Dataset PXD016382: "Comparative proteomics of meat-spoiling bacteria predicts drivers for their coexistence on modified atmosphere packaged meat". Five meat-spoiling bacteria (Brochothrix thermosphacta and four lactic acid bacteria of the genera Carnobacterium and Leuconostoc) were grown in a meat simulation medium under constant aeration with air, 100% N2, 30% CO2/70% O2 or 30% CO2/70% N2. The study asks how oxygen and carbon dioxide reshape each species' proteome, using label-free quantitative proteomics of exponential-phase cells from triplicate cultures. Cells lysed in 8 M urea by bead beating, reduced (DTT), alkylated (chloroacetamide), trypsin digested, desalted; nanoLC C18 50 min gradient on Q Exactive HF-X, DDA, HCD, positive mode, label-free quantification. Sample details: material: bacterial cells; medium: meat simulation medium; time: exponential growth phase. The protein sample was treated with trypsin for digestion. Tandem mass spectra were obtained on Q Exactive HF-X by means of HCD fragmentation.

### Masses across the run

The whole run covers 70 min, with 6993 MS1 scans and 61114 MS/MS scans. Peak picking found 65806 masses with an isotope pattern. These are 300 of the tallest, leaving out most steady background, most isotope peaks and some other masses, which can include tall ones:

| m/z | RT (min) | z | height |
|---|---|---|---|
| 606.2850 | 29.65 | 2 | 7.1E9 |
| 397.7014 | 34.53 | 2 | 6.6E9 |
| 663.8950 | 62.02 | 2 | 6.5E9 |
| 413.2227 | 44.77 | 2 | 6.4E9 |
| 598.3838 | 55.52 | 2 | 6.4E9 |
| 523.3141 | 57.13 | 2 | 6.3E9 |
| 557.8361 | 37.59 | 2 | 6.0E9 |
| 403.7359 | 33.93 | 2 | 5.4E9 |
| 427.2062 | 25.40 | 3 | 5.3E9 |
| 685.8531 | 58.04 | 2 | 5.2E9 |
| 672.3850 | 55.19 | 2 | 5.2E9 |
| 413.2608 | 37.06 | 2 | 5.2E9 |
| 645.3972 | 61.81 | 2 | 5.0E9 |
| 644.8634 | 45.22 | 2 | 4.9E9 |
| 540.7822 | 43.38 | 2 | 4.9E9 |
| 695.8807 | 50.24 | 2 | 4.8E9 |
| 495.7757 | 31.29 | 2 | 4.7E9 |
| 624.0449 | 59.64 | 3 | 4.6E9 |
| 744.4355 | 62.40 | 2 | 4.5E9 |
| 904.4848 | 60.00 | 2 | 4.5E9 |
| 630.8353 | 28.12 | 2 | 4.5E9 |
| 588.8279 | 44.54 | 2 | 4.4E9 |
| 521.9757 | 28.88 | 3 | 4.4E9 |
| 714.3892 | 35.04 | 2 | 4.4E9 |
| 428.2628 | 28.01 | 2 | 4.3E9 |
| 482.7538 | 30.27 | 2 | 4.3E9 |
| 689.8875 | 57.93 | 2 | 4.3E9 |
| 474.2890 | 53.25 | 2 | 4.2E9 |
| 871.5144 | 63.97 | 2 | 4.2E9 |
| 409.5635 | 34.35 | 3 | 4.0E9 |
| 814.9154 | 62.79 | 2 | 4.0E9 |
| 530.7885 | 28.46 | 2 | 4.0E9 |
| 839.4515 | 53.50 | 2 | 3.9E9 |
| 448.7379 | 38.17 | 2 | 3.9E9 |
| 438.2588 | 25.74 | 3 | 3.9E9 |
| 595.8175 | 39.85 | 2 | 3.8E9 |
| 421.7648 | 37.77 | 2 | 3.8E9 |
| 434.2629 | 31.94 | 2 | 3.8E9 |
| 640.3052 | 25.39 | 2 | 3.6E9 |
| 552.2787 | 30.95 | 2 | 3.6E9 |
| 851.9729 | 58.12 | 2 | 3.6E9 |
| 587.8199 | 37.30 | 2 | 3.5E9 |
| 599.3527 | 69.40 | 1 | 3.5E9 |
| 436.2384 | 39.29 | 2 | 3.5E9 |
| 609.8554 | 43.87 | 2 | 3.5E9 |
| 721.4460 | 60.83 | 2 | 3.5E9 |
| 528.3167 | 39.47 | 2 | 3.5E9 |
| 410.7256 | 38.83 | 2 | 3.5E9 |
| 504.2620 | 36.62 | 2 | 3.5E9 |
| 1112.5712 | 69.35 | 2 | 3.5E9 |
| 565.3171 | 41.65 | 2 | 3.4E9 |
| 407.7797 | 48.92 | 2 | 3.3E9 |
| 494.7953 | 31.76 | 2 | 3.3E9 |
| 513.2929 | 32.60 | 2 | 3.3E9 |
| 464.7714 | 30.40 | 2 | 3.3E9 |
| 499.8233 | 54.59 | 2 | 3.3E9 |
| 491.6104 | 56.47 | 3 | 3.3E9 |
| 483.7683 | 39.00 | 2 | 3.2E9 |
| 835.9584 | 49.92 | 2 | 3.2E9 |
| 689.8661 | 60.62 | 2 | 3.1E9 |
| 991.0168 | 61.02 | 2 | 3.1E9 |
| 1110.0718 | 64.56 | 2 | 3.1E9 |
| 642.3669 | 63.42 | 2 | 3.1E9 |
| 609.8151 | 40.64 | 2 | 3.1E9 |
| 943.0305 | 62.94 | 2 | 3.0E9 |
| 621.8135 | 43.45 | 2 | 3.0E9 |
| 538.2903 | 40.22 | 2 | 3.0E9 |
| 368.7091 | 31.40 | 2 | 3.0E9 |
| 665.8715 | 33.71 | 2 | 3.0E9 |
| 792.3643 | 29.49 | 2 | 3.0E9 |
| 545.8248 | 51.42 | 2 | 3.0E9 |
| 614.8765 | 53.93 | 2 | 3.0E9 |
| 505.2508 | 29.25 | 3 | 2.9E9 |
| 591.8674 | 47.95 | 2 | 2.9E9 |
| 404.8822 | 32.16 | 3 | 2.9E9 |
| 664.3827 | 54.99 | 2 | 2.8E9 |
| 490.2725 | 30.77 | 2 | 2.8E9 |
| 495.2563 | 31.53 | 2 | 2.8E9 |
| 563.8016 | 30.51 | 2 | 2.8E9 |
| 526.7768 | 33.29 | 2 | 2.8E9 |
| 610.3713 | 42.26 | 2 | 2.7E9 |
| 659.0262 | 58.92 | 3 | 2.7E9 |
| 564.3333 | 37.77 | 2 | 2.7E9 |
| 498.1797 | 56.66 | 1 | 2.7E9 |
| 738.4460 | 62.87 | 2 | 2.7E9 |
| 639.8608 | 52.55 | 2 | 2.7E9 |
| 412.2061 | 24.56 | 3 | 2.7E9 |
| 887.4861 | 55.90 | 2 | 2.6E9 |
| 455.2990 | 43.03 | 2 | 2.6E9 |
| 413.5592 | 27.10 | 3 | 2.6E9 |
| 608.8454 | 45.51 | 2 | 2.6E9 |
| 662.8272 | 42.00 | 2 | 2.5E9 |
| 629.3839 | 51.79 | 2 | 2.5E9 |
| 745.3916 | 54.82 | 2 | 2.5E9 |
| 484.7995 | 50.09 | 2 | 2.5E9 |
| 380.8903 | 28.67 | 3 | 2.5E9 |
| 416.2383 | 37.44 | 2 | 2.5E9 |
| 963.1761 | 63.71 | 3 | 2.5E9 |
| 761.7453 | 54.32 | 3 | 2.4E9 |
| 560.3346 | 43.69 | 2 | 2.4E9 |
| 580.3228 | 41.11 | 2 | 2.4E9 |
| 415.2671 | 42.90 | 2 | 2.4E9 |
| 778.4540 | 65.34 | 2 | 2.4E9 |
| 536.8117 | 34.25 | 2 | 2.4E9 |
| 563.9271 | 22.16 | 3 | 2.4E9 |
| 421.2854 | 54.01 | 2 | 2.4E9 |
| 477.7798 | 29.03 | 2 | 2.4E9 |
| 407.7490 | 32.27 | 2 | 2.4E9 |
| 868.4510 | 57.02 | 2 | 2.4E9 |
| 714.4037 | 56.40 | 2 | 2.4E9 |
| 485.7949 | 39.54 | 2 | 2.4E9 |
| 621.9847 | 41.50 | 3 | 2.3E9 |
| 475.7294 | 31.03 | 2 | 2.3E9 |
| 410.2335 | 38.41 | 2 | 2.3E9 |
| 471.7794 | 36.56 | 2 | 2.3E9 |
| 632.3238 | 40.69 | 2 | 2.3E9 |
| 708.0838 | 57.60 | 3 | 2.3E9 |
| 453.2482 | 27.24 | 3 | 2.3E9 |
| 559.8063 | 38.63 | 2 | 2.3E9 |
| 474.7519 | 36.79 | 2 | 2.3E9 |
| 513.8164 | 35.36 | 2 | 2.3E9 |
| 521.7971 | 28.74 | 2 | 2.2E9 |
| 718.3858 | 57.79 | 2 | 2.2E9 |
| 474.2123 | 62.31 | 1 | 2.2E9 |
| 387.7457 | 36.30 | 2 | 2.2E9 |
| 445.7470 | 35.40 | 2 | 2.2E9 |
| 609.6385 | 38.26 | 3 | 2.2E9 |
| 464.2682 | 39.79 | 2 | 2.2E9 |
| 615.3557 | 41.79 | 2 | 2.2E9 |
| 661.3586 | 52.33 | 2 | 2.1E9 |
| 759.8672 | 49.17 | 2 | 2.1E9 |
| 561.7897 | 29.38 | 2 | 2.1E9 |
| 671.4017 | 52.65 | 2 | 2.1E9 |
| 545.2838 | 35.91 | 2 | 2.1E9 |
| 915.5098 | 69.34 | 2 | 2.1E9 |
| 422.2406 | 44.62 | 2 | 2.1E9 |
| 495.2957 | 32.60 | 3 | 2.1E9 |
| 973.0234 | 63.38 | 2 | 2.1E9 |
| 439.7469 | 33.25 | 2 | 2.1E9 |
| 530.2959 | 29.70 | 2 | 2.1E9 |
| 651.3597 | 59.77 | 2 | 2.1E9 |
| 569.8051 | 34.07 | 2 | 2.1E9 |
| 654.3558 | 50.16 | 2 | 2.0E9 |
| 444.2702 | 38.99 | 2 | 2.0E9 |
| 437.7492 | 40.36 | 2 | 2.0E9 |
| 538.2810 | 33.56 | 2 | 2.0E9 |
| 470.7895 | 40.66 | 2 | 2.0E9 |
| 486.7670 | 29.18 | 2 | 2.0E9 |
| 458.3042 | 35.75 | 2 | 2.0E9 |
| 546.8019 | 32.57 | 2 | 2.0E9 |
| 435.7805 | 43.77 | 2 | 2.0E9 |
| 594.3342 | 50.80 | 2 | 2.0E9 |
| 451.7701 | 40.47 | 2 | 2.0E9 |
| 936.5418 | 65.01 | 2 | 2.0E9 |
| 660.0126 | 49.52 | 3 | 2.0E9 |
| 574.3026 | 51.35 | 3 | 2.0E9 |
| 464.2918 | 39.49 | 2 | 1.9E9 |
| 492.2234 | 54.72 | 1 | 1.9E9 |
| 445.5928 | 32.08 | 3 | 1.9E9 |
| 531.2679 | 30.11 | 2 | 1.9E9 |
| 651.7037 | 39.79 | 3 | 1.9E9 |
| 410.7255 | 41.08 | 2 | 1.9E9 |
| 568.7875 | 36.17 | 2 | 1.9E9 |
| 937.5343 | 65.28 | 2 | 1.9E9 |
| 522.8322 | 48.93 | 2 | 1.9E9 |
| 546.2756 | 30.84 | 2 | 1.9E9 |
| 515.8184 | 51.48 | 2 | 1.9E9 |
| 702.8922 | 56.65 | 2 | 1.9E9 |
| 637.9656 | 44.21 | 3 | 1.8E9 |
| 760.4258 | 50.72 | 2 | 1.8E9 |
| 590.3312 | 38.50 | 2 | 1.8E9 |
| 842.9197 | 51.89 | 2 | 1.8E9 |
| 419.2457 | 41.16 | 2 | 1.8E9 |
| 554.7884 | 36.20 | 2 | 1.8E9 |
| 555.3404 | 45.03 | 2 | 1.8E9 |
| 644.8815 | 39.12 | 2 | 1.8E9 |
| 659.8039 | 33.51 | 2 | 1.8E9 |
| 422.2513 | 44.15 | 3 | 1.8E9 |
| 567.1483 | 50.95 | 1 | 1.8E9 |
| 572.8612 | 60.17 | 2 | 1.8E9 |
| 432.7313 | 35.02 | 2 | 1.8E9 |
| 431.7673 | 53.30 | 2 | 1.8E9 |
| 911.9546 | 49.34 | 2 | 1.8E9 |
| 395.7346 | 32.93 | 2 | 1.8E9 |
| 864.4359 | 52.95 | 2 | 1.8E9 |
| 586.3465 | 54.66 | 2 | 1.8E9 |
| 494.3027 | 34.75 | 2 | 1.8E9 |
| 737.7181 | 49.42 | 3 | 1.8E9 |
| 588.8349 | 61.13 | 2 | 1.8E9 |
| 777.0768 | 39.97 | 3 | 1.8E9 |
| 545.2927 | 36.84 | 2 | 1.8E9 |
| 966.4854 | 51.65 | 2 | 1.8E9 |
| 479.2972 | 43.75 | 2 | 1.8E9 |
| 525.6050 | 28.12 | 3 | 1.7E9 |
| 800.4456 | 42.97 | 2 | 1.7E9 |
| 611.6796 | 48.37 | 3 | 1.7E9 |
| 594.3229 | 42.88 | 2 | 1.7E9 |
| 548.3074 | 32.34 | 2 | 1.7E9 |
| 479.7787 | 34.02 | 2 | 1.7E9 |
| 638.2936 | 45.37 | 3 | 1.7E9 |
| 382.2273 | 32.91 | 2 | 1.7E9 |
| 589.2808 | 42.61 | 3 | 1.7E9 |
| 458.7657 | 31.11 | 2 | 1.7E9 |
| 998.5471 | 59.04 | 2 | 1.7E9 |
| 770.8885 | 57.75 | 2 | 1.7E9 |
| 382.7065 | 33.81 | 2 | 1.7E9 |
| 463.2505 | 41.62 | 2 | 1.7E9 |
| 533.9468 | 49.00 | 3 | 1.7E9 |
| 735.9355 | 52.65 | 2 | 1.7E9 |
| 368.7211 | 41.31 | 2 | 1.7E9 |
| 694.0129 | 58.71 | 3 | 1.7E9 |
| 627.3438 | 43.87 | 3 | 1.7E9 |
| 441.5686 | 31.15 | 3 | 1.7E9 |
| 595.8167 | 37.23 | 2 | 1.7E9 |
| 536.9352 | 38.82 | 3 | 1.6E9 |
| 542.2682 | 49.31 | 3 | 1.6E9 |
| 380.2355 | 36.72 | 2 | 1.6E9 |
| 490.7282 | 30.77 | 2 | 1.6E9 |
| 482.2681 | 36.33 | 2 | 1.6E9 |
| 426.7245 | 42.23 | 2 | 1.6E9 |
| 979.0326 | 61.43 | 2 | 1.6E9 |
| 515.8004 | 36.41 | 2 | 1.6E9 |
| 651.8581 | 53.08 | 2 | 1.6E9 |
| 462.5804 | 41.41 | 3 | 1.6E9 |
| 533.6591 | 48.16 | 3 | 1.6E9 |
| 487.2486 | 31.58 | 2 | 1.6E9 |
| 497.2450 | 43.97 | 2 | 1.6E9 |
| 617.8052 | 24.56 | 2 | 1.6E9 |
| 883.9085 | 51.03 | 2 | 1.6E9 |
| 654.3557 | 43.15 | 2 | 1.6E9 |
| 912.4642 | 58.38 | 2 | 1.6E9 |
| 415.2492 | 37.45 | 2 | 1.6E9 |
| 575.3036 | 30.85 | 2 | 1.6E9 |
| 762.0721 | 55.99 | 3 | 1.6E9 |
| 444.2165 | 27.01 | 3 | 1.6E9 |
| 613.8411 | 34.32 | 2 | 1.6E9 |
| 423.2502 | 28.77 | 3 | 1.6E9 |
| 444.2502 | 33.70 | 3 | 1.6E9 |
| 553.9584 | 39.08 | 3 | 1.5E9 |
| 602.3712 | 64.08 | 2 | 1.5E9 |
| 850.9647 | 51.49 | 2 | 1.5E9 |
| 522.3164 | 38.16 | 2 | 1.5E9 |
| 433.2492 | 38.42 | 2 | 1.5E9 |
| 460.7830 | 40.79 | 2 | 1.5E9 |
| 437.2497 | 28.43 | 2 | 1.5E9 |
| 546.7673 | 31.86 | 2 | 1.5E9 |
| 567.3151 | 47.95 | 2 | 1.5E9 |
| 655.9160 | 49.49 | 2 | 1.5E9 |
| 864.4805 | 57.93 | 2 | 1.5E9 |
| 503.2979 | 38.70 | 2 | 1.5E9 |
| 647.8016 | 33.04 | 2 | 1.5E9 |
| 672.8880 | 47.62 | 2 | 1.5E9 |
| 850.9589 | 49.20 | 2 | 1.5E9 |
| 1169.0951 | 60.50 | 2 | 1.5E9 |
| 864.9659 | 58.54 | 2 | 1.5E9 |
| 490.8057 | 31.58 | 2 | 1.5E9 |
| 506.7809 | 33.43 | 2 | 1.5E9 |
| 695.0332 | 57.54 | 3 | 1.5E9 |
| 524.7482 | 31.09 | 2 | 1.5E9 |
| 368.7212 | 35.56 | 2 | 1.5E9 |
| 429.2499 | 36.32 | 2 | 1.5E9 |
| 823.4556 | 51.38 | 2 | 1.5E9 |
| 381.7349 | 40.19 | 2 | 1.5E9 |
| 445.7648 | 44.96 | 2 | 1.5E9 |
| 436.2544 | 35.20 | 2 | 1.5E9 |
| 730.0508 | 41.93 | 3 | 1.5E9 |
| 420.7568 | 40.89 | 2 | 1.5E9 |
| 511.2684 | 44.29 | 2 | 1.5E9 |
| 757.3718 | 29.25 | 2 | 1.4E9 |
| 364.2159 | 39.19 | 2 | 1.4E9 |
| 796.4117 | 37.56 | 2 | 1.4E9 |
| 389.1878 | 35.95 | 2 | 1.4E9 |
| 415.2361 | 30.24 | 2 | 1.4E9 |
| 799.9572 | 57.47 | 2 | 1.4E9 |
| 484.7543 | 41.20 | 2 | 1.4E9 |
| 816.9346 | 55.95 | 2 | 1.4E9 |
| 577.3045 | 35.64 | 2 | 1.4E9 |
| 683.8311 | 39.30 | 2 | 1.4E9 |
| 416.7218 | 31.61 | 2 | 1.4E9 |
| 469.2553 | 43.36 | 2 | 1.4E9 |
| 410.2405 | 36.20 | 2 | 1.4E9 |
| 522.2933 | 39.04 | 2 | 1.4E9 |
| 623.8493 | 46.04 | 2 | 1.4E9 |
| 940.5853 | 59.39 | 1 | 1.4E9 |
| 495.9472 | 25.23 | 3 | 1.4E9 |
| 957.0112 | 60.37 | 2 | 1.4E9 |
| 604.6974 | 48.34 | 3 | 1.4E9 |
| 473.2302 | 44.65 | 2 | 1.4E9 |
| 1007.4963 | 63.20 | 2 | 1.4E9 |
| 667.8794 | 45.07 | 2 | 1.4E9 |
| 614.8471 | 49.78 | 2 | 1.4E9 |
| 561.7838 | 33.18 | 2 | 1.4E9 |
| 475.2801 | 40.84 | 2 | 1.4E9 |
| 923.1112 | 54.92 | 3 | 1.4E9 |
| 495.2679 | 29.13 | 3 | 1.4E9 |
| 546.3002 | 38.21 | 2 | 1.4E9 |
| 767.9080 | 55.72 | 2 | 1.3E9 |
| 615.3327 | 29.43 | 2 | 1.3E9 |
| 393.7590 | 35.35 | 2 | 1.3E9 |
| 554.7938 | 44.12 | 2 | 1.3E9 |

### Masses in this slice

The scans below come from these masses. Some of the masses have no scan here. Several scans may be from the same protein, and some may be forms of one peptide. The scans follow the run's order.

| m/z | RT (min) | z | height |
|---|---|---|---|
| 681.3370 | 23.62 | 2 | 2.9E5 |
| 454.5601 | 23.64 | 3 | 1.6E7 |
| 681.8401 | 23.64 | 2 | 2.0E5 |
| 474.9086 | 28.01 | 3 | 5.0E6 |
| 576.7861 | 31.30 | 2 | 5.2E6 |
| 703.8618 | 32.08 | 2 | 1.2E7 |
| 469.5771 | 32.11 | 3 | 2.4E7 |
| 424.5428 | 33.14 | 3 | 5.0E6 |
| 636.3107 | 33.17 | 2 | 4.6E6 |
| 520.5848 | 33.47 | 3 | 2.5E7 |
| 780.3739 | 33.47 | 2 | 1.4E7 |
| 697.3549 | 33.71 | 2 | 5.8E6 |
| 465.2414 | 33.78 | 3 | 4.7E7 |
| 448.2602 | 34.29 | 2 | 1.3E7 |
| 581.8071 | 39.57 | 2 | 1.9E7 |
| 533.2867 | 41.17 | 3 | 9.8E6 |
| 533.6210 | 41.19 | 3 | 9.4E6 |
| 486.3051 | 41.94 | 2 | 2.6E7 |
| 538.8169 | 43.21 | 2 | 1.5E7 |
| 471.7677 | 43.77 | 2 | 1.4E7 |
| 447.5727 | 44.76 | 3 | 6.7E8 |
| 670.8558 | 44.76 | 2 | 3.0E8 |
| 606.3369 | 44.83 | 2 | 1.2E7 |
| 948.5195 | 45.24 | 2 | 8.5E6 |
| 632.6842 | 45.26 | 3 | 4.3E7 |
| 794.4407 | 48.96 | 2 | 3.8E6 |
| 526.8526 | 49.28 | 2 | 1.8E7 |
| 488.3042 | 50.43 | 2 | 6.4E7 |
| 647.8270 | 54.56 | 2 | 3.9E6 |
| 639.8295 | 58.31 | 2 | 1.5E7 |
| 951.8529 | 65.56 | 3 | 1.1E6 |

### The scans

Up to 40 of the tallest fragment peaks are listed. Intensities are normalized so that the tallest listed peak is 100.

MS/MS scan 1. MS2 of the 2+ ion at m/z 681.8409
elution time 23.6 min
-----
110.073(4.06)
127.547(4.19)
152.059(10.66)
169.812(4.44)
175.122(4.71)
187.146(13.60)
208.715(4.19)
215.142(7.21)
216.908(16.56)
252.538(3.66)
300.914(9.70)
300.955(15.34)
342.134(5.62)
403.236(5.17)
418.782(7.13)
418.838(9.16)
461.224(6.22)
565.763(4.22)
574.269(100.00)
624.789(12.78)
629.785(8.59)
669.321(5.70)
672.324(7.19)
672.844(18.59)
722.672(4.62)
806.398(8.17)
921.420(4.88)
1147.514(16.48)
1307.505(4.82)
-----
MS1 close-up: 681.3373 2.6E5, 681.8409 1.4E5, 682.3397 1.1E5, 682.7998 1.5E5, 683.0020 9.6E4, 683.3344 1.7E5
Hits:
  LTPEDHEHVER as its M+1 isotope | 0.99
Protein: Zinc ABC transporter ATP-binding protein (CKN69_09120, A0A2R8A3G3)
Fragment assignments:
mz,ion
110.073,imm(H)
175.122,y1
187.146,a2
215.142,b2
342.134,internal PED
403.236,y3
461.224,y7^2+
565.763,y9-NH3^2+
574.269,y9^2+
624.789,y10^2+
669.321,y5
672.324,prec-H2O^2+
806.398,y6
921.420,y7
1147.514,y9

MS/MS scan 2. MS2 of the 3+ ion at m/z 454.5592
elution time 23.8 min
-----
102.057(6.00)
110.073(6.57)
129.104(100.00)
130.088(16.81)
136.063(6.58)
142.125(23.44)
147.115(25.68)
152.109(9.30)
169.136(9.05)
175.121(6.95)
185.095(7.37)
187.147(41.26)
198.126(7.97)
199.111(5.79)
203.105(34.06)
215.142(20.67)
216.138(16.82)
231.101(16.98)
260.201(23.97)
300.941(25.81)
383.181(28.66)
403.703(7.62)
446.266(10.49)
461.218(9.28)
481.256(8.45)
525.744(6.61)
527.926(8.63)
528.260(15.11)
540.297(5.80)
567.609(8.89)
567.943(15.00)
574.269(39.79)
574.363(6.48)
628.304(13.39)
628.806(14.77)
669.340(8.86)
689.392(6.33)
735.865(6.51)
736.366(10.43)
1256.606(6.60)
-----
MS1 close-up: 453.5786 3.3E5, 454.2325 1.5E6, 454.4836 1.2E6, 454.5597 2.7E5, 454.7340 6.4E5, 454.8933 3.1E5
Hits:
  LTPEDHEHVER | 0.99
Protein: Zinc ABC transporter ATP-binding protein (CKN69_09120, A0A2R8A3G3)
Fragment assignments:
mz,ion
102.057,imm(E)
110.073,imm(H)
175.121,y1
187.147,a2
215.142,b2
383.181,y9^3+
403.703,y6^2+
461.218,y7^2+
525.744,y8^2+
540.297,y4
574.269,y9^2+
669.340,y5

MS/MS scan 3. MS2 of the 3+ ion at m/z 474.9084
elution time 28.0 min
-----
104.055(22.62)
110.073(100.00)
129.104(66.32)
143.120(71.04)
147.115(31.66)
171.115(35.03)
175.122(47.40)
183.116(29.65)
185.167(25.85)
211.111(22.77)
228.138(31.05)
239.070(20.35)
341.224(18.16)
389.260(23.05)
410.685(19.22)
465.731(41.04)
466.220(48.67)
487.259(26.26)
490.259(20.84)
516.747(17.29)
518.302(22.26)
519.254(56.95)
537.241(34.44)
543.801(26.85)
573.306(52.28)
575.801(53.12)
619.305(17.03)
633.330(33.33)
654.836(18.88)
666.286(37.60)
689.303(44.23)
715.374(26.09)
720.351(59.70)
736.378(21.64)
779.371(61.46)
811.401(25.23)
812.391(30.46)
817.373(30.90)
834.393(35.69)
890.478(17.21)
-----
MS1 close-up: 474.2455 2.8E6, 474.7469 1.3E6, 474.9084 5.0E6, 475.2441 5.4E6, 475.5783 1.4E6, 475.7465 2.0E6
Hits:
  NGTLM(+15.99)EKDETIR | 0.99
Protein: acetyl-CoA C-acetyltransferase (CKN69_05815, A0A7Z8G5I1)
Fragment assignments:
mz,ion
104.055,imm(M)
175.122,y1
389.260,y3
487.259,y8-CH4SO^2+
518.302,y4
519.254,y8^2+
543.801,y9-CH4SO^2+
575.801,y9^2+
633.330,y5
654.836,y11^2+
890.478,y7
Looks chimeric with: LNTEDVEK/2 at m/z 474.25, with y1 147.115, b2 228.138, y4 490.259, y5 619.305, y6 720.351, y7 834.393

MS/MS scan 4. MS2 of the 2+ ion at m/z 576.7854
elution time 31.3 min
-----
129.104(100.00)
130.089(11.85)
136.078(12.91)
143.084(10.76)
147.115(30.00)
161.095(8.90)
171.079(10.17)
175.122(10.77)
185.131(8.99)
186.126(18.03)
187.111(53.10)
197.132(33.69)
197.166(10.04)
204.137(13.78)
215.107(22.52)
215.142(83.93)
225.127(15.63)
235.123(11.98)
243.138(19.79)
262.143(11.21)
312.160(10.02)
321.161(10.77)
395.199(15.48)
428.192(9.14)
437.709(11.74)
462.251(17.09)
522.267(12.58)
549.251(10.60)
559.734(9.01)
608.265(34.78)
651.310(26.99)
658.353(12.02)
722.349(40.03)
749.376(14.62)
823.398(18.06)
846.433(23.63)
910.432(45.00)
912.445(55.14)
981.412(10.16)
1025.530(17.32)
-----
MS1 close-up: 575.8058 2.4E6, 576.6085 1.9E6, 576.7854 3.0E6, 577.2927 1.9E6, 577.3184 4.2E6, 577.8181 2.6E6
Hits:
  ELSTAEM(+15.99)VEK | 0.99
Protein: Large ribosomal subunit protein uL29 (rpmC, A0A2R7ZTN3)
Fragment assignments:
mz,ion
129.104,y1-H2O
130.089,y1-NH3
147.115,y1
215.142,a2
225.127,b2-H2O
243.138,b2
312.160,b3-H2O
522.267,y4
651.310,y5
658.353,y6-CH4SO
722.349,y6
823.398,y7
846.433,y8-CH4SO
910.432,y8

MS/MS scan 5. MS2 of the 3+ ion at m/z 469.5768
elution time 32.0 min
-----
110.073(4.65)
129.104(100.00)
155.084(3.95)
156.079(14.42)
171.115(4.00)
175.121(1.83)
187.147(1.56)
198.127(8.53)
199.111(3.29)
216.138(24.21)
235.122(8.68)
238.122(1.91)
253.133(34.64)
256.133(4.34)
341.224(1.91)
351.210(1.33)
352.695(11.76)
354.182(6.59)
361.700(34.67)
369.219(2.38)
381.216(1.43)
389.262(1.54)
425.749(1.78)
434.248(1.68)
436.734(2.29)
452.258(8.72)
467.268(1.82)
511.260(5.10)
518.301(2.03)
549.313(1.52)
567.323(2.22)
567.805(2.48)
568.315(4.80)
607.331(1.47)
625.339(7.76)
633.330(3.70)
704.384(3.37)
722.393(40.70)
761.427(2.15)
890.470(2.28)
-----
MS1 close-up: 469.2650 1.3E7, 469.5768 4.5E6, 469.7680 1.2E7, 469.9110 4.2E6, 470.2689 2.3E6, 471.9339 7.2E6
Relative to scan 3, this peptide measures about 15.99 Da lighter. Recurring here: that scan's y1, y4, y5 and y7. Moved by the same mass, divided by the ion's charge: scan 3's y8^2+ to 511.260, y9^2+ to 567.805.
Hits:
  NGTLMEKDETIR | 0.90
Protein: acetyl-CoA C-acetyltransferase (CKN69_05815, A0A7Z8G5I1)
Fragment assignments:
mz,ion
175.121,y1
381.216,y6^2+
436.734,y7-H2O^2+
511.260,y8^2+
518.301,y4
567.805,y9^2+
633.330,y5
761.427,y6
890.470,y7

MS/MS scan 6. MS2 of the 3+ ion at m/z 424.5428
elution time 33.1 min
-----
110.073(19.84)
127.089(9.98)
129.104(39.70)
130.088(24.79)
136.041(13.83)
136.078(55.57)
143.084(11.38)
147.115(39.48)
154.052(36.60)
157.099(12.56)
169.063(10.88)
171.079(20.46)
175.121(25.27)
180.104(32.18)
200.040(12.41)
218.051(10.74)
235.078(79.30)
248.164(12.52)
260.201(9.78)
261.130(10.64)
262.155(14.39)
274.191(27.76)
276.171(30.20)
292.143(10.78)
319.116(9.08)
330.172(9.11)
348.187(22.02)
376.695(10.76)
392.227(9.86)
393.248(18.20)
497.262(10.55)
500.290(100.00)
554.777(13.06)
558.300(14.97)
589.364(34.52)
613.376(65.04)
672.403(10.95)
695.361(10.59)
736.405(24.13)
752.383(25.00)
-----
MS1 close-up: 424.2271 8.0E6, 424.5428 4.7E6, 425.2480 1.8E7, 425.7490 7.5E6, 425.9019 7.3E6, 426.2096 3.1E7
Hits:
  YDTSMEKLER | 0.90
Protein: acetyl-CoA C-acetyltransferase (CKN69_05815, A0A7Z8G5I1)
Fragment assignments:
mz,ion
136.078,imm(Y)
175.121,y1
497.262,y8^2+
554.777,y9^2+

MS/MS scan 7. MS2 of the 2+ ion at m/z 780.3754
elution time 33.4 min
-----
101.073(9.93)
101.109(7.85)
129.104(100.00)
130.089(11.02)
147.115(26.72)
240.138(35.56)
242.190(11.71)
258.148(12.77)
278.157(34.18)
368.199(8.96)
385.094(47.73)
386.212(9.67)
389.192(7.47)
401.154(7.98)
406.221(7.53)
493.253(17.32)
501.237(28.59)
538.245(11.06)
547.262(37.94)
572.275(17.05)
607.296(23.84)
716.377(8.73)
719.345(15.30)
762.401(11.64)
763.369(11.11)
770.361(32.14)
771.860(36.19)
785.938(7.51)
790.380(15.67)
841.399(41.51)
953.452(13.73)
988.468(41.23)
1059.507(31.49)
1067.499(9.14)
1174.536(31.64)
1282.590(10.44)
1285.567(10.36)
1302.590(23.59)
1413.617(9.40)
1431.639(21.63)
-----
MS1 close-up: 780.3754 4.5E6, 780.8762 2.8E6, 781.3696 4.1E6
Hits:
  KEQDAFAYNSQMK | 0.99
Protein: acetyl-CoA C-acetyltransferase (CKN69_05815, A0A7Z8G5I1)
Fragment assignments:
mz,ion
101.073,imm(Q)
101.109,a1
129.104,y1-H2O
130.089,y1-NH3
147.115,y1
240.138,b2-H2O
258.148,b2
278.157,y2
368.199,b3-H2O
386.212,b3
389.192,y3-NH3
406.221,y3
493.253,y4
501.237,b4
572.275,b5
607.296,y5
719.345,b6
770.361,y6
771.860,prec-NH3^2+
790.380,b7
841.399,y7
953.452,b8
988.468,y8
1059.507,y9
1067.499,b9
1174.536,y10
1282.590,b11
1285.567,y11-NH3
1302.590,y11
1413.617,b12
1431.639,y12

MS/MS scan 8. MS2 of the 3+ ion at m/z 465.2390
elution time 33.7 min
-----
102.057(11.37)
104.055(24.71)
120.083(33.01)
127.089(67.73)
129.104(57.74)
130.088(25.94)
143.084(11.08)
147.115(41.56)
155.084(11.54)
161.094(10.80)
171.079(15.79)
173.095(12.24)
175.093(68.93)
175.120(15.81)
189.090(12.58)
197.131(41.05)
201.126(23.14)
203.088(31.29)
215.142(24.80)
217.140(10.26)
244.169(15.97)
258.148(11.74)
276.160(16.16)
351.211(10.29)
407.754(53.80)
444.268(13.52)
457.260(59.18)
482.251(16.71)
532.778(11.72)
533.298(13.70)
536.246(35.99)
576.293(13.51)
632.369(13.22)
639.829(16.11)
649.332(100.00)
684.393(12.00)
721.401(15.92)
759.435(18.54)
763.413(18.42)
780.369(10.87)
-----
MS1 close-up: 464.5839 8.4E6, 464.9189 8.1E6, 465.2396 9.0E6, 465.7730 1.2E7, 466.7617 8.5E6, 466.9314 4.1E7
Hits:
  ELSTAEMVEKEK | 0.99
Protein: Large ribosomal subunit protein uL29 (rpmC, A0A2R7ZTN3)
Fragment assignments:
mz,ion
102.057,a1
104.055,imm(M)
129.104,y1-H2O
130.088,y1-NH3
147.115,y1
215.142,a2
258.148,y2-H2O
276.160,y2
482.251,y8^2+
532.778,y9^2+
533.298,y4
576.293,y10^2+
632.369,y5
763.413,y6

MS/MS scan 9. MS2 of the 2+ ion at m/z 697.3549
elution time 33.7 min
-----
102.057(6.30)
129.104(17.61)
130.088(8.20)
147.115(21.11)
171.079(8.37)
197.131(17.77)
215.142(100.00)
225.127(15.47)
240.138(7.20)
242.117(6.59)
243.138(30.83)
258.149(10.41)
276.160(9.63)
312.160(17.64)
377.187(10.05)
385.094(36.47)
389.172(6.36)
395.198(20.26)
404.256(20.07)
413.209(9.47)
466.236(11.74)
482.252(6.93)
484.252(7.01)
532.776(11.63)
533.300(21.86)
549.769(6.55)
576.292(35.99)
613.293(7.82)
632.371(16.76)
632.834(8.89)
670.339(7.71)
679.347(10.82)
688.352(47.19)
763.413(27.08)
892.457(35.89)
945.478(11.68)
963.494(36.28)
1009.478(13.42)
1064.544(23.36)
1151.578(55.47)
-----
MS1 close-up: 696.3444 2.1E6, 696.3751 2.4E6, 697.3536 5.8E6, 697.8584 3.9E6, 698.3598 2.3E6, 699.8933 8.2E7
The same neutral mass as scan 8, at another charge and at about the same time. Recurring here: scan 8's y1, y2, y4, y5, y6, y8^2+, y9^2+ and y10^2+.
Hits:
  ELSTAEMVEKEK | 0.99
Protein: Large ribosomal subunit protein uL29 (rpmC, A0A2R7ZTN3)
Fragment assignments:
mz,ion
102.057,a1
129.104,y1-H2O
130.088,y1-NH3
147.115,y1
215.142,a2
225.127,b2-H2O
243.138,b2
258.149,y2-H2O
276.160,y2
312.160,b3-H2O
389.172,internal STAE
404.256,y3
413.209,b4-H2O
482.252,y8^2+
484.252,b5-H2O
532.776,y9^2+
533.300,y4
576.292,y10^2+
613.293,b6-H2O
632.371,y5
632.834,y11^2+
688.352,prec-H2O^2+
763.413,y6
892.457,y7
945.478,y8-H2O
963.494,y8
1064.544,y9
1151.578,y10

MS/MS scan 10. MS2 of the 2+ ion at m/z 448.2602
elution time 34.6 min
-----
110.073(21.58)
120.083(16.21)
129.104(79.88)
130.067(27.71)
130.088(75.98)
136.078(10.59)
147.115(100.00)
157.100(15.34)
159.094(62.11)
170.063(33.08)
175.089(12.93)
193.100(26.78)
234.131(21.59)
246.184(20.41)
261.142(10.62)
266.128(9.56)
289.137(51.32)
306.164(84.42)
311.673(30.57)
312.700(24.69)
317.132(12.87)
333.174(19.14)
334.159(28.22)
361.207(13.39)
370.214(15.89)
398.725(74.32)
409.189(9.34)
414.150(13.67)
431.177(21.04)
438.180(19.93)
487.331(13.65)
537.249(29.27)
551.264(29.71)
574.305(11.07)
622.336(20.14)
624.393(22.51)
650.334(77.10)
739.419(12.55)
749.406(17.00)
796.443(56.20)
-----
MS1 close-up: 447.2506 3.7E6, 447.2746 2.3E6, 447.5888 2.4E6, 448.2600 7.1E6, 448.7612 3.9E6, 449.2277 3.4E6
Hits: no peptide assigned

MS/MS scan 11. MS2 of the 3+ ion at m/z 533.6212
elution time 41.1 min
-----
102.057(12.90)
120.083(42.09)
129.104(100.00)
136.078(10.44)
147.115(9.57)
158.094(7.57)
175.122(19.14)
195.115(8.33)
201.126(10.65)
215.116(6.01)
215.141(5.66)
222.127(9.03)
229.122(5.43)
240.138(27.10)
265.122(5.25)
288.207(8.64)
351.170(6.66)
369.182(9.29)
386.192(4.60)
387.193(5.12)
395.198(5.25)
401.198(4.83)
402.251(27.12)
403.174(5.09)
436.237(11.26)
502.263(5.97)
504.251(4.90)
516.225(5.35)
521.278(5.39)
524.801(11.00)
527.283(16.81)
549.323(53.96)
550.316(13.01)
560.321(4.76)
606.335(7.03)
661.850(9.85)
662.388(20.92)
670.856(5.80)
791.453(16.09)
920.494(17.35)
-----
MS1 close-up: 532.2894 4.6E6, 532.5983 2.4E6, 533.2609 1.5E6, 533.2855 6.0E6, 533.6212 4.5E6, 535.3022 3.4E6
Hits:
  EKEYKEELFNLR as its M+1 isotope | 0.99
Protein: Large ribosomal subunit protein uL29 (rpmC, A0A2R7ZTN3)
Fragment assignments:
mz,ion
102.057,a1
120.083,imm(F)
136.078,imm(Y)
158.094,y1-NH3
175.122,y1
240.138,b2-H2O
288.207,y2
369.182,b3-H2O
387.193,b3
395.198,b6-H2O^2+
402.251,y3
504.251,internal ELFN
524.801,y8^2+
527.283,prec-H2O^3+
549.323,y4
606.335,y9^2+
661.850,y10-H2O^2+
670.856,y10^2+
791.453,y6
920.494,y7

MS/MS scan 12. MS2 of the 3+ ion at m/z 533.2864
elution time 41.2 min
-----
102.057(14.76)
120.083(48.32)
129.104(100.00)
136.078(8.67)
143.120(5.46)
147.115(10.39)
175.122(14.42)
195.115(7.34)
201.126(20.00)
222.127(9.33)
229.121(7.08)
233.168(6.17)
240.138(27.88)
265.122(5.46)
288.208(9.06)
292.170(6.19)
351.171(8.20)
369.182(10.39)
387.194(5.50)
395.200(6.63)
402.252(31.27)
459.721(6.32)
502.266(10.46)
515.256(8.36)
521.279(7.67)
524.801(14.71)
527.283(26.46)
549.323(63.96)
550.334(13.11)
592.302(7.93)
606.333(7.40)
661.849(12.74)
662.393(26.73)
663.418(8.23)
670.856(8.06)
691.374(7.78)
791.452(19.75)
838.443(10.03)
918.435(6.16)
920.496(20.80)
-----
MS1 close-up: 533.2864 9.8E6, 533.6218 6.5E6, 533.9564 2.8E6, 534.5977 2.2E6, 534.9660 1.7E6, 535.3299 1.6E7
Hits:
  EKEYKEELFNLR | 0.99
Protein: Large ribosomal subunit protein uL29 (rpmC, A0A2R7ZTN3)
Fragment assignments:
mz,ion
102.057,a1
120.083,imm(F)
136.078,imm(Y)
175.122,y1
240.138,b2-H2O
288.208,y2
292.170,internal YK
369.182,b3-H2O
387.194,b3
395.200,b6-H2O^2+
402.252,y3
459.721,b7-H2O^2+
524.801,y8^2+
527.283,prec-H2O^3+
549.323,y4
606.333,y9^2+
661.849,y10-H2O^2+
670.856,y10^2+
791.452,y6
918.435,b7-H2O
920.496,y7

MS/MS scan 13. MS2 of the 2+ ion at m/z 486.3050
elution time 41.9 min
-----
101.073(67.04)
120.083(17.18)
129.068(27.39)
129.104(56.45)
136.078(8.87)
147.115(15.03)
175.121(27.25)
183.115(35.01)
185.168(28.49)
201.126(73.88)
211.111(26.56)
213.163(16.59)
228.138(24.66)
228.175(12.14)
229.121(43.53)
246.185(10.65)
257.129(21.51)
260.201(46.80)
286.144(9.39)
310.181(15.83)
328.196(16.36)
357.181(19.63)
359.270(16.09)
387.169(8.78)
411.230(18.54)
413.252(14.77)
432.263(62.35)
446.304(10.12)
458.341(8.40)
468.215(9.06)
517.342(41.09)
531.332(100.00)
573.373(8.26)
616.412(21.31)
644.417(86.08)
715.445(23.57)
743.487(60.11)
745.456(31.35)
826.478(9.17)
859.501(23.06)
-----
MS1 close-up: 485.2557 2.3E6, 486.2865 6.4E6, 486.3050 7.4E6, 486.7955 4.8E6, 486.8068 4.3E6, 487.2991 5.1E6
Hits:
  EVVIVSAVR | 0.95
Protein: acetyl-CoA C-acetyltransferase (CKN69_05815, A0A7Z8G5I1)
Fragment assignments:
mz,ion
175.121,y1
185.168,internal VI-CO
201.126,a2
211.111,b2-H2O
213.163,internal VI
229.121,b2
310.181,b3-H2O
432.263,y4
531.332,y5
644.417,y6
743.487,y7

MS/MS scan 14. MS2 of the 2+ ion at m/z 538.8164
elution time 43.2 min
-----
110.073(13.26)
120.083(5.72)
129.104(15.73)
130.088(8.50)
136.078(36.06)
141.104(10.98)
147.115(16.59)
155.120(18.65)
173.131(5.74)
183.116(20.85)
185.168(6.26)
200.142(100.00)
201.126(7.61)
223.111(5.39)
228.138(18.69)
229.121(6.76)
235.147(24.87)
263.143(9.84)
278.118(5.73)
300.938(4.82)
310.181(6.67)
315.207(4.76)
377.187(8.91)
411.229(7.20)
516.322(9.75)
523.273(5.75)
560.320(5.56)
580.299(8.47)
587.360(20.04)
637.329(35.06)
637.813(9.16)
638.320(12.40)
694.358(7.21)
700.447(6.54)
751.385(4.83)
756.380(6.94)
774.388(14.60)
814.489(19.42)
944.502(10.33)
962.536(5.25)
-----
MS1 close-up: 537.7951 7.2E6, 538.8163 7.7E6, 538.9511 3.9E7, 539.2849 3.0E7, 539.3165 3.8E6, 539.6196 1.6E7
Hits:
  VYNIAGAAGLK | 0.99
Protein: Cell division protein FtsL (ftsL, A0A2R8A1B7)
Fragment assignments:
mz,ion
129.104,y1-H2O
130.088,y1-NH3
136.078,imm(Y)
147.115,y1
235.147,a2
263.143,b2
377.187,b3
516.322,y6
587.360,y7
700.447,y8
814.489,y9

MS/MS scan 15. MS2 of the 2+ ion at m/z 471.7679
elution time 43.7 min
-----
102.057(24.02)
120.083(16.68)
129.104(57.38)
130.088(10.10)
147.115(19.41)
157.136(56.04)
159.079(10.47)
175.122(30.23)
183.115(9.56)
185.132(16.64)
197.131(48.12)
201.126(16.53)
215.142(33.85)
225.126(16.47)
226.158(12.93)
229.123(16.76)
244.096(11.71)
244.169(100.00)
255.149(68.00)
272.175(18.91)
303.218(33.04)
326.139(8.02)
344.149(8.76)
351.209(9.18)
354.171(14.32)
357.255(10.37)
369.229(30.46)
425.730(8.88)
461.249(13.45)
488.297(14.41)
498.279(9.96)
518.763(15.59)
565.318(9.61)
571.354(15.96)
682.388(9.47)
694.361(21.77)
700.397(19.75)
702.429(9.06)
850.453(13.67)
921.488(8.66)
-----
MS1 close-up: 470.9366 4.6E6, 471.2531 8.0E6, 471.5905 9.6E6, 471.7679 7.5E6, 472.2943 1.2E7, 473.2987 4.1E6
Hits:
  ELEVDIPK | 0.99
Protein: Cell division protein FtsL (ftsL, A0A2R8A1B7)
Fragment assignments:
mz,ion
102.057,a1
129.104,y1-H2O
130.088,y1-NH3
147.115,y1
215.142,a2
225.126,b2-H2O
226.158,y2-H2O
244.169,y2
326.139,internal EVD-H2O
344.149,internal EVD
354.171,b3-H2O
357.255,y3
571.354,y5
682.388,y6-H2O
700.397,y6

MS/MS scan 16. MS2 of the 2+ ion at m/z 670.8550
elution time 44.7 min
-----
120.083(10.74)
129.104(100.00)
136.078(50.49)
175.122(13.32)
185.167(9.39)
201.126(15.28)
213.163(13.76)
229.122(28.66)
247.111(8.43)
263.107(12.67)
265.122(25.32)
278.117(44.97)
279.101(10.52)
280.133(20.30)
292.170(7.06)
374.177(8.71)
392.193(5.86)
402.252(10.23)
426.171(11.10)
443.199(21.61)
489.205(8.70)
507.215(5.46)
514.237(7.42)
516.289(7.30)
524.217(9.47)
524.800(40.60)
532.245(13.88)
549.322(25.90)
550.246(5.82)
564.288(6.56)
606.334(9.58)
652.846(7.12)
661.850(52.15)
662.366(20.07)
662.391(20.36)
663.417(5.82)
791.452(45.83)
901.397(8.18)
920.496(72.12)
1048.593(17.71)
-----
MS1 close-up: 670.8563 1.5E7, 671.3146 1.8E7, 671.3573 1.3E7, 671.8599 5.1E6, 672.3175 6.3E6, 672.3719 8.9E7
Relative to scan 12, this peptide measures about 257.14 Da lighter. The peaks in common include that scan's y1, y3, y4, y6, y7, y8^2+ and y9^2+.
Hits:
  EYKEELFNLR | 0.99
Protein: Large ribosomal subunit protein uL29 (rpmC, A0A2R7ZTN3)
Fragment assignments:
mz,ion
120.083,imm(F)
136.078,imm(Y)
175.122,y1
265.122,a2
292.170,internal YK
402.252,y3
516.289,y8-NH3^2+
524.800,y8^2+
532.245,b4-H2O
549.322,y4
606.334,y9^2+
661.850,prec-H2O^2+
791.452,y6
920.496,y7
1048.593,y8

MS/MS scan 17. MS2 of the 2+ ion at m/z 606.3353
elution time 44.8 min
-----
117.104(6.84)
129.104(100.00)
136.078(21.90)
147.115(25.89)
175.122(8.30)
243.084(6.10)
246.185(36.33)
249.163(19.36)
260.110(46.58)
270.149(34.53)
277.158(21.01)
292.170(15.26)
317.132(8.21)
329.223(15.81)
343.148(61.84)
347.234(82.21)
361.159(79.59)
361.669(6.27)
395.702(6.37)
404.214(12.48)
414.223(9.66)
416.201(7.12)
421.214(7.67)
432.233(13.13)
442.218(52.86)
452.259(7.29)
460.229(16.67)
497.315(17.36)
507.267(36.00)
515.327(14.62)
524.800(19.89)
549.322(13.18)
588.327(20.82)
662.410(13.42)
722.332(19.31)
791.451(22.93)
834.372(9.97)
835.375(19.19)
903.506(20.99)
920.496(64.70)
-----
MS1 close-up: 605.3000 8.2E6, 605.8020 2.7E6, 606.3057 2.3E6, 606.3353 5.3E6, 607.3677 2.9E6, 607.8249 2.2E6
Compared with scan 16, the neutral mass is about 129.04 Da lighter. The peaks in common include that scan's y1, y4, y6, y7 and y8^2+.
Hits:
  YKEELFNLR | 0.99
Protein: Large ribosomal subunit protein uL29 (rpmC, A0A2R7ZTN3)
Fragment assignments:
mz,ion
136.078,imm(Y)
175.122,y1
292.170,b2
421.214,b3
524.800,y8^2+
549.322,y4
662.410,y5
791.451,y6
920.496,y7

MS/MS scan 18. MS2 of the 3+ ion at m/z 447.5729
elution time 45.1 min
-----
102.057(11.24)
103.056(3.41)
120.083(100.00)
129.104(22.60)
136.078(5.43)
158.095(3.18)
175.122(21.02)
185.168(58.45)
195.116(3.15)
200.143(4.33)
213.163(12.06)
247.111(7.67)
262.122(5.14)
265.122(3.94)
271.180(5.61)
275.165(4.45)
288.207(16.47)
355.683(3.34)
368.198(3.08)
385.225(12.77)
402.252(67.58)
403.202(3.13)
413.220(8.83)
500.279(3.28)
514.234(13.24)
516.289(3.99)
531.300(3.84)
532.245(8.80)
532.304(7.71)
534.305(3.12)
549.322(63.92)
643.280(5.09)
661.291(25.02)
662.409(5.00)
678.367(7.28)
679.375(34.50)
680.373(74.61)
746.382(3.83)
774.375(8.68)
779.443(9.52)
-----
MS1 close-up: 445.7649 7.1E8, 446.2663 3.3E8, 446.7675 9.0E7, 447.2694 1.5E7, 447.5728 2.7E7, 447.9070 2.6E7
Same neutral mass as scan 16, in a different charge state and at about the same time. Recurring here: that scan's y1, y3 and y4.
Hits:
  EYKEELFNLR | 0.99
Protein: Large ribosomal subunit protein uL29 (rpmC, A0A2R7ZTN3)
Fragment assignments:
mz,ion
102.057,a1
120.083,imm(F)
136.078,imm(Y)
158.095,y1-NH3
175.122,y1
262.122,internal FN
265.122,a2
271.180,y2-NH3
275.165,y4^2+
288.207,y2
385.225,y3-NH3
402.252,y3
403.202,b3-H2O
500.279,internal KEEL
516.289,y8-NH3^2+
532.245,b4-H2O
549.322,y4
661.291,b5-H2O
662.409,y5
774.375,b6-H2O

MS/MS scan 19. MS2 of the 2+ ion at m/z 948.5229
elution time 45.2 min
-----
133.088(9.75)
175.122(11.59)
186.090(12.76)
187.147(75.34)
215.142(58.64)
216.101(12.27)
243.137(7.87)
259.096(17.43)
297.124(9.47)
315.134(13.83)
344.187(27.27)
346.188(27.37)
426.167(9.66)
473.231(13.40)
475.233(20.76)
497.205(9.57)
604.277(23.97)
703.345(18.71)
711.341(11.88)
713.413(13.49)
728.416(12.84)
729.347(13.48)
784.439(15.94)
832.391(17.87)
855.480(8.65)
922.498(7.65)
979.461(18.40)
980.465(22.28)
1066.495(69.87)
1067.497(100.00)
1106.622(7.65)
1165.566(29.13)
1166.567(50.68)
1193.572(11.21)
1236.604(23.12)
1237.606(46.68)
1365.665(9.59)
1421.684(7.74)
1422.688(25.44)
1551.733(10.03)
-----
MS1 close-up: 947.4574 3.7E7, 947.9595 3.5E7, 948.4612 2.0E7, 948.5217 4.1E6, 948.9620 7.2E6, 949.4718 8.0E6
Hits:
  TNIYGGAIALGHPIGASGAR | 0.90
Protein: acetyl-CoA C-acetyltransferase (CKN69_05815, A0A7Z8G5I1)
Fragment assignments:
mz,ion
175.122,y1
216.101,b2
728.416,y8
784.439,y17^2+
922.498,y10
1106.622,y12
Looks chimeric with: TLEEGQAVSFEVEEGNR/2 at m/z 947.46, with b2 215.142, b3 344.187, y3 346.188, b4 473.231, y4 475.233, y5 604.277, y6 703.345, y7 832.391, y8 979.461, y9 1066.495, y10 1165.566, y11 1236.604, y13 1421.684

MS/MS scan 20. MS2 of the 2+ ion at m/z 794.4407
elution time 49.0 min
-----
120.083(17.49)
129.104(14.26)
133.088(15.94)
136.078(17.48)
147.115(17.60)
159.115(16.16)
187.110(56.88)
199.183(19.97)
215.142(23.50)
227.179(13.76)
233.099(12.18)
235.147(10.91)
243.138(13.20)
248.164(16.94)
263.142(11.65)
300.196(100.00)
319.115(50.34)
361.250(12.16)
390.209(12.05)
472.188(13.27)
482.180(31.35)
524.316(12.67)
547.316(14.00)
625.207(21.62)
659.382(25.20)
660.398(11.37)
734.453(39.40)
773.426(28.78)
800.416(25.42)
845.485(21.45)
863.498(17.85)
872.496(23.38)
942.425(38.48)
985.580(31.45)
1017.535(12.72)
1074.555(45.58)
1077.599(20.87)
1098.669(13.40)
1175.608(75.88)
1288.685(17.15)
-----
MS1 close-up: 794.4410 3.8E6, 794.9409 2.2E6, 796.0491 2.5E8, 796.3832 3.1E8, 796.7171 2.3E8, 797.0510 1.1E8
Hits:
  EMAGTILVNPNTISK | 0.90
Protein: GntR family transcriptional regulator (MX635_09965, A0AAW8RGF4)
Fragment assignments:
mz,ion
129.104,y1-H2O
147.115,y1
233.099,a2
472.188,b5-H2O
659.382,y6
773.426,y7
872.496,y8
985.580,y9
1098.669,y10

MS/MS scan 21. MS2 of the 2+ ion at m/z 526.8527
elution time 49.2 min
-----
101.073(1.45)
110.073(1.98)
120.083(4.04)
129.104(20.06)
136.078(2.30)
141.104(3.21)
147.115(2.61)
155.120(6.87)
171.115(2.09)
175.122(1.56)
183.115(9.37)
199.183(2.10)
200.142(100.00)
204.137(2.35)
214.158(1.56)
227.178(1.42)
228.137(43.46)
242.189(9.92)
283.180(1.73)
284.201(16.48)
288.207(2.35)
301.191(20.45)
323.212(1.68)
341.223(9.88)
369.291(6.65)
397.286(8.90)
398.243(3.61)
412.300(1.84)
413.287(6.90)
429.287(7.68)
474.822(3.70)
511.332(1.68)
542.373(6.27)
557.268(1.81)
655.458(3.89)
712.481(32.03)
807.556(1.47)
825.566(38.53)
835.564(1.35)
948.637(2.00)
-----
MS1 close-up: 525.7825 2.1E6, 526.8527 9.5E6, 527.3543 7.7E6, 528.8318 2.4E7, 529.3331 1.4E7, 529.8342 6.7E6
Hits:
  NILGLLKPGK | 0.99
Protein: Zinc ABC transporter ATP-binding protein (CKN69_09120, A0A2R8A3G3)
Fragment assignments:
mz,ion
129.104,y1-H2O
147.115,y1
171.115,internal LG
199.183,internal IL-CO
200.142,a2
204.137,y2
227.178,internal IL
228.137,b2
242.189,internal LK
283.180,y3-H2O
284.201,internal ILG
301.191,y3
323.212,b3-H2O
341.223,b3
397.286,internal ILGL
398.243,b4
412.300,internal GLLK
413.287,y8^2+
429.287,y4
511.332,b5
542.373,y5
655.458,y6
712.481,y7
825.566,y8

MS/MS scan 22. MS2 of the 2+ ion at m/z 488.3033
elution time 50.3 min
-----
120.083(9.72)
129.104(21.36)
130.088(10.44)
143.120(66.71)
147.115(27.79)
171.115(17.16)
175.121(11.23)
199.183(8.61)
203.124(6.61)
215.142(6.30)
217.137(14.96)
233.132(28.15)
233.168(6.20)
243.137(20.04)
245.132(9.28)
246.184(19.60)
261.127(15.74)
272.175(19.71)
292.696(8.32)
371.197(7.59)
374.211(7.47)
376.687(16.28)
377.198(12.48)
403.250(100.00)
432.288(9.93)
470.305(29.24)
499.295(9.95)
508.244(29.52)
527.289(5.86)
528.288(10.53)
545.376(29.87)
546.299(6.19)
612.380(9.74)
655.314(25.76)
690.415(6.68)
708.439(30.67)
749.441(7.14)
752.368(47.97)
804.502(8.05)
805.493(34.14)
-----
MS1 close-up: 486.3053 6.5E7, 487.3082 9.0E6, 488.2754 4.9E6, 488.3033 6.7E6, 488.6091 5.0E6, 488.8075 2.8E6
Hits:
  GIPYLATIK | 0.99
Protein: acetyl-CoA C-acetyltransferase (CKN69_05815, A0A7Z8G5I1)
Fragment assignments:
mz,ion
129.104,y1-H2O
130.088,y1-NH3
143.120,a2
147.115,y1
171.115,b2
215.142,internal TI
233.132,internal PY-CO
261.127,internal PY
374.211,internal IPY
403.250,y7^2+
432.288,y4
545.376,y5
546.299,internal PYLAT
708.439,y6
805.493,y7

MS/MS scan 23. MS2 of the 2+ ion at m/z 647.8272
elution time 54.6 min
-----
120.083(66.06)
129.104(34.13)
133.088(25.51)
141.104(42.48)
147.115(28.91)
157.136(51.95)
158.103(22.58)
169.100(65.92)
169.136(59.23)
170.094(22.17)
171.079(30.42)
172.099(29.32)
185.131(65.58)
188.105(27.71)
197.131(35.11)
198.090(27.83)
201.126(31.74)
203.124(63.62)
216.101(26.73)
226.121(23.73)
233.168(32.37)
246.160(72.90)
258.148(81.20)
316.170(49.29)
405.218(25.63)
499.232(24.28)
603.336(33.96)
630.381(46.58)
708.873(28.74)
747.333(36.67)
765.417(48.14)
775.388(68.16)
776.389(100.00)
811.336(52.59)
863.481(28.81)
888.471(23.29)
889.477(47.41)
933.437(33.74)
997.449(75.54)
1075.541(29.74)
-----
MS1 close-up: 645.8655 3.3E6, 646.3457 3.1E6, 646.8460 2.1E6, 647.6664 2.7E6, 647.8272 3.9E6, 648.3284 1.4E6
Hits:
  ALLSVGMWDM(+15.99)R | 0.30
  ALLSVGM(+15.99)WDMR | 0.25
The fragments leave the site open.
Protein: Zinc ABC transporter ATP-binding protein (CKN69_09120, A0A2R8A3G3), if the peptide is right
Fragment assignments for the first candidate:
mz,ion
157.136,a2
185.131,b2
811.336,y6

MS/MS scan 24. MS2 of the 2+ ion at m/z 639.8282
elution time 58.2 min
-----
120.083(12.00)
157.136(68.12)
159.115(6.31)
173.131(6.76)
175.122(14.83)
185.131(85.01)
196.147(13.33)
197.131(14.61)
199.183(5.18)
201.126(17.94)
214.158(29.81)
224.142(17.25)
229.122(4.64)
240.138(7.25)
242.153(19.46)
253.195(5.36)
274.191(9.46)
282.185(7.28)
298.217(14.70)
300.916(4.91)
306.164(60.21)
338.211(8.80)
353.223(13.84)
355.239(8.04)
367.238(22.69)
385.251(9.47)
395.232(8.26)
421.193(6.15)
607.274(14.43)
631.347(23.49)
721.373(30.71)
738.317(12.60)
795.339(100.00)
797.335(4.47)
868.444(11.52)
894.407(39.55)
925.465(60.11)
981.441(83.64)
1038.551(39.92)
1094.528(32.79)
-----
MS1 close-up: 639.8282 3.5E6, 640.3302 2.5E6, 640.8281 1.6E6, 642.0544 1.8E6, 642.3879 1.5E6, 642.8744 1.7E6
Hits:
  ALLSVGMWDMR | 0.99
Protein: Zinc ABC transporter ATP-binding protein (CKN69_09120, A0A2R8A3G3)
Fragment assignments:
mz,ion
157.136,a2
173.131,internal LS-CO
175.122,y1
185.131,b2
201.126,internal LS
298.217,b3
306.164,y2
367.238,b4-H2O
385.251,b4
421.193,y3
607.274,y4
738.317,y5
795.339,y6
894.407,y7
981.441,y8
1094.528,y9

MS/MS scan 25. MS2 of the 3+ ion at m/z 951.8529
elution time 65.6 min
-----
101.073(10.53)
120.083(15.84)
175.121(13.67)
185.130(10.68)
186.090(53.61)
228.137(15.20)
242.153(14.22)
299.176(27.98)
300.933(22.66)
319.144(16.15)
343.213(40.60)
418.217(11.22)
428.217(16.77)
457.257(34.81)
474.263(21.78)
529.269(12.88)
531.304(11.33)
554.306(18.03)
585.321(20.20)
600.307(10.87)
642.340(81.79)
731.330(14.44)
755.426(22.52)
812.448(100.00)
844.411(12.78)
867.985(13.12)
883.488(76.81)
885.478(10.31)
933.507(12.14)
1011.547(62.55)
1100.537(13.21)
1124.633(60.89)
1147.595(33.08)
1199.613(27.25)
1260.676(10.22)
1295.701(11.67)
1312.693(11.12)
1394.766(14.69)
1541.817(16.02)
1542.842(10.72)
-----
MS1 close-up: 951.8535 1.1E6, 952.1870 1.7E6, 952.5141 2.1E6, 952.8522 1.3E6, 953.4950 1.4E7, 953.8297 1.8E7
Hits:
  ANIETSDIQQVIFGNVLQAGLGQNPAR | 0.90
Protein: acetyl-CoA C-acetyltransferase (CKN69_05815, A0A7Z8G5I1)
Fragment assignments:
mz,ion
101.073,imm(Q)
120.083,imm(F)
175.121,y1
186.090,b2
228.137,internal NI
242.153,internal IQ
299.176,b3
319.144,internal FGN
343.213,y3
418.217,internal FGNV
428.217,b4
457.257,y4
529.269,b5
554.306,y11-NH3^2+
585.321,y5
642.340,y6
731.330,b7
755.426,y7
812.448,y8
844.411,b8
883.488,y9
1011.547,y10
1100.537,b10
1124.633,y11
1199.613,b11
1312.693,b12
1394.766,y14

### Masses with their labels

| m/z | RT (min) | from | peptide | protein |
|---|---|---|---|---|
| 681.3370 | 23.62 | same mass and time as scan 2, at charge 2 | LTPEDHEHVER | Zinc ABC transporter ATP-binding protein (A0A2R8A3G3) |
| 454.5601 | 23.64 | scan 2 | LTPEDHEHVER | Zinc ABC transporter ATP-binding protein (A0A2R8A3G3) |
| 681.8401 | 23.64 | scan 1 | LTPEDHEHVER as its M+1 isotope | Zinc ABC transporter ATP-binding protein (A0A2R8A3G3) |
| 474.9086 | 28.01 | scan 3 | NGTLM(+15.99)EKDETIR | acetyl-CoA C-acetyltransferase (A0A7Z8G5I1) |
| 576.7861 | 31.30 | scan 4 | ELSTAEM(+15.99)VEK | rpmC |
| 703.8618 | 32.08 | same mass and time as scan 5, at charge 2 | NGTLMEKDETIR | acetyl-CoA C-acetyltransferase (A0A7Z8G5I1) |
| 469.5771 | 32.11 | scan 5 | NGTLMEKDETIR | acetyl-CoA C-acetyltransferase (A0A7Z8G5I1) |
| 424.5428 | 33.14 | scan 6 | YDTSMEKLER | acetyl-CoA C-acetyltransferase (A0A7Z8G5I1) |
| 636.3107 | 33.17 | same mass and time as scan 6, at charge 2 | YDTSMEKLER | acetyl-CoA C-acetyltransferase (A0A7Z8G5I1) |
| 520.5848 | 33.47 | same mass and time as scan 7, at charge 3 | KEQDAFAYNSQMK | acetyl-CoA C-acetyltransferase (A0A7Z8G5I1) |
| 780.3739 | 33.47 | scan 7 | KEQDAFAYNSQMK | acetyl-CoA C-acetyltransferase (A0A7Z8G5I1) |
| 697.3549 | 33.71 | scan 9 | ELSTAEMVEKEK | rpmC |
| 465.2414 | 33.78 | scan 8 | ELSTAEMVEKEK | rpmC |
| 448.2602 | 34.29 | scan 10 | not assigned | - |
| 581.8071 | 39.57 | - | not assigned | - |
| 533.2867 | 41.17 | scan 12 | EKEYKEELFNLR | rpmC |
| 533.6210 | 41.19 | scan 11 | EKEYKEELFNLR as its M+1 isotope | rpmC |
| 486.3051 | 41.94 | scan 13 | EVVIVSAVR | acetyl-CoA C-acetyltransferase (A0A7Z8G5I1) |
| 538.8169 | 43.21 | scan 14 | VYNIAGAAGLK | ftsL |
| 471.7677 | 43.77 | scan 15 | ELEVDIPK | ftsL |
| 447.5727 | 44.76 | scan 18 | EYKEELFNLR | rpmC |
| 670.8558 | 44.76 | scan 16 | EYKEELFNLR | rpmC |
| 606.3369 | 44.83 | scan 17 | YKEELFNLR | rpmC |
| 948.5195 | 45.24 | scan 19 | TNIYGGAIALGHPIGASGAR | acetyl-CoA C-acetyltransferase (A0A7Z8G5I1) |
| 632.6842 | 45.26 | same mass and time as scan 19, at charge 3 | TNIYGGAIALGHPIGASGAR | acetyl-CoA C-acetyltransferase (A0A7Z8G5I1) |
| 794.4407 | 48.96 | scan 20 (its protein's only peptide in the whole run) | EMAGTILVNPNTISK | GntR family transcriptional regulator (A0AAW8RGF4) (rests on one peptide) |
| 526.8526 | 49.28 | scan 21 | NILGLLKPGK | Zinc ABC transporter ATP-binding protein (A0A2R8A3G3) |
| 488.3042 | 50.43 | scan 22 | GIPYLATIK | acetyl-CoA C-acetyltransferase (A0A7Z8G5I1) |
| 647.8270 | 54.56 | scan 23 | ALLSVGMWDM(+15.99)R (only a guess) | Zinc ABC transporter ATP-binding protein (A0A2R8A3G3), if the peptide is right |
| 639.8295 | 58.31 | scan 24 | ALLSVGMWDMR | Zinc ABC transporter ATP-binding protein (A0A2R8A3G3) |
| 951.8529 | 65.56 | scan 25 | ANIETSDIQQVIFGNVLQAGLGQNPAR | acetyl-CoA C-acetyltransferase (A0A7Z8G5I1) |

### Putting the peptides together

- Scans 1, 2, 21 and 24: 3 peptides of Zinc ABC transporter ATP-binding protein (CKN69_09120, A0A2R8A3G3). These scans cover residues 48-57 and 110-131 of its 235 residues. Scan 23 may belong here too.
- Scans 3, 5, 6, 7, 13, 19, 22 and 25: 7 peptides of acetyl-CoA C-acetyltransferase (CKN69_05815, A0A7Z8G5I1). These scans cover residues 3-11, 41-67, 173-185, 206-227, 265-273 and 334-353 of its 389 residues.
- Scans 4, 8, 9, 11, 12, 16, 17 and 18: 5 peptides of Large ribosomal subunit protein uL29 (rpmC, A0A2R7ZTN3). These scans cover residues 8-29 of its 64 residues.
- Scans 14 and 15: 2 peptides of Cell division protein FtsL (ftsL, A0A2R8A1B7). These scans cover residues 10-17 and 104-114 of its 125 residues.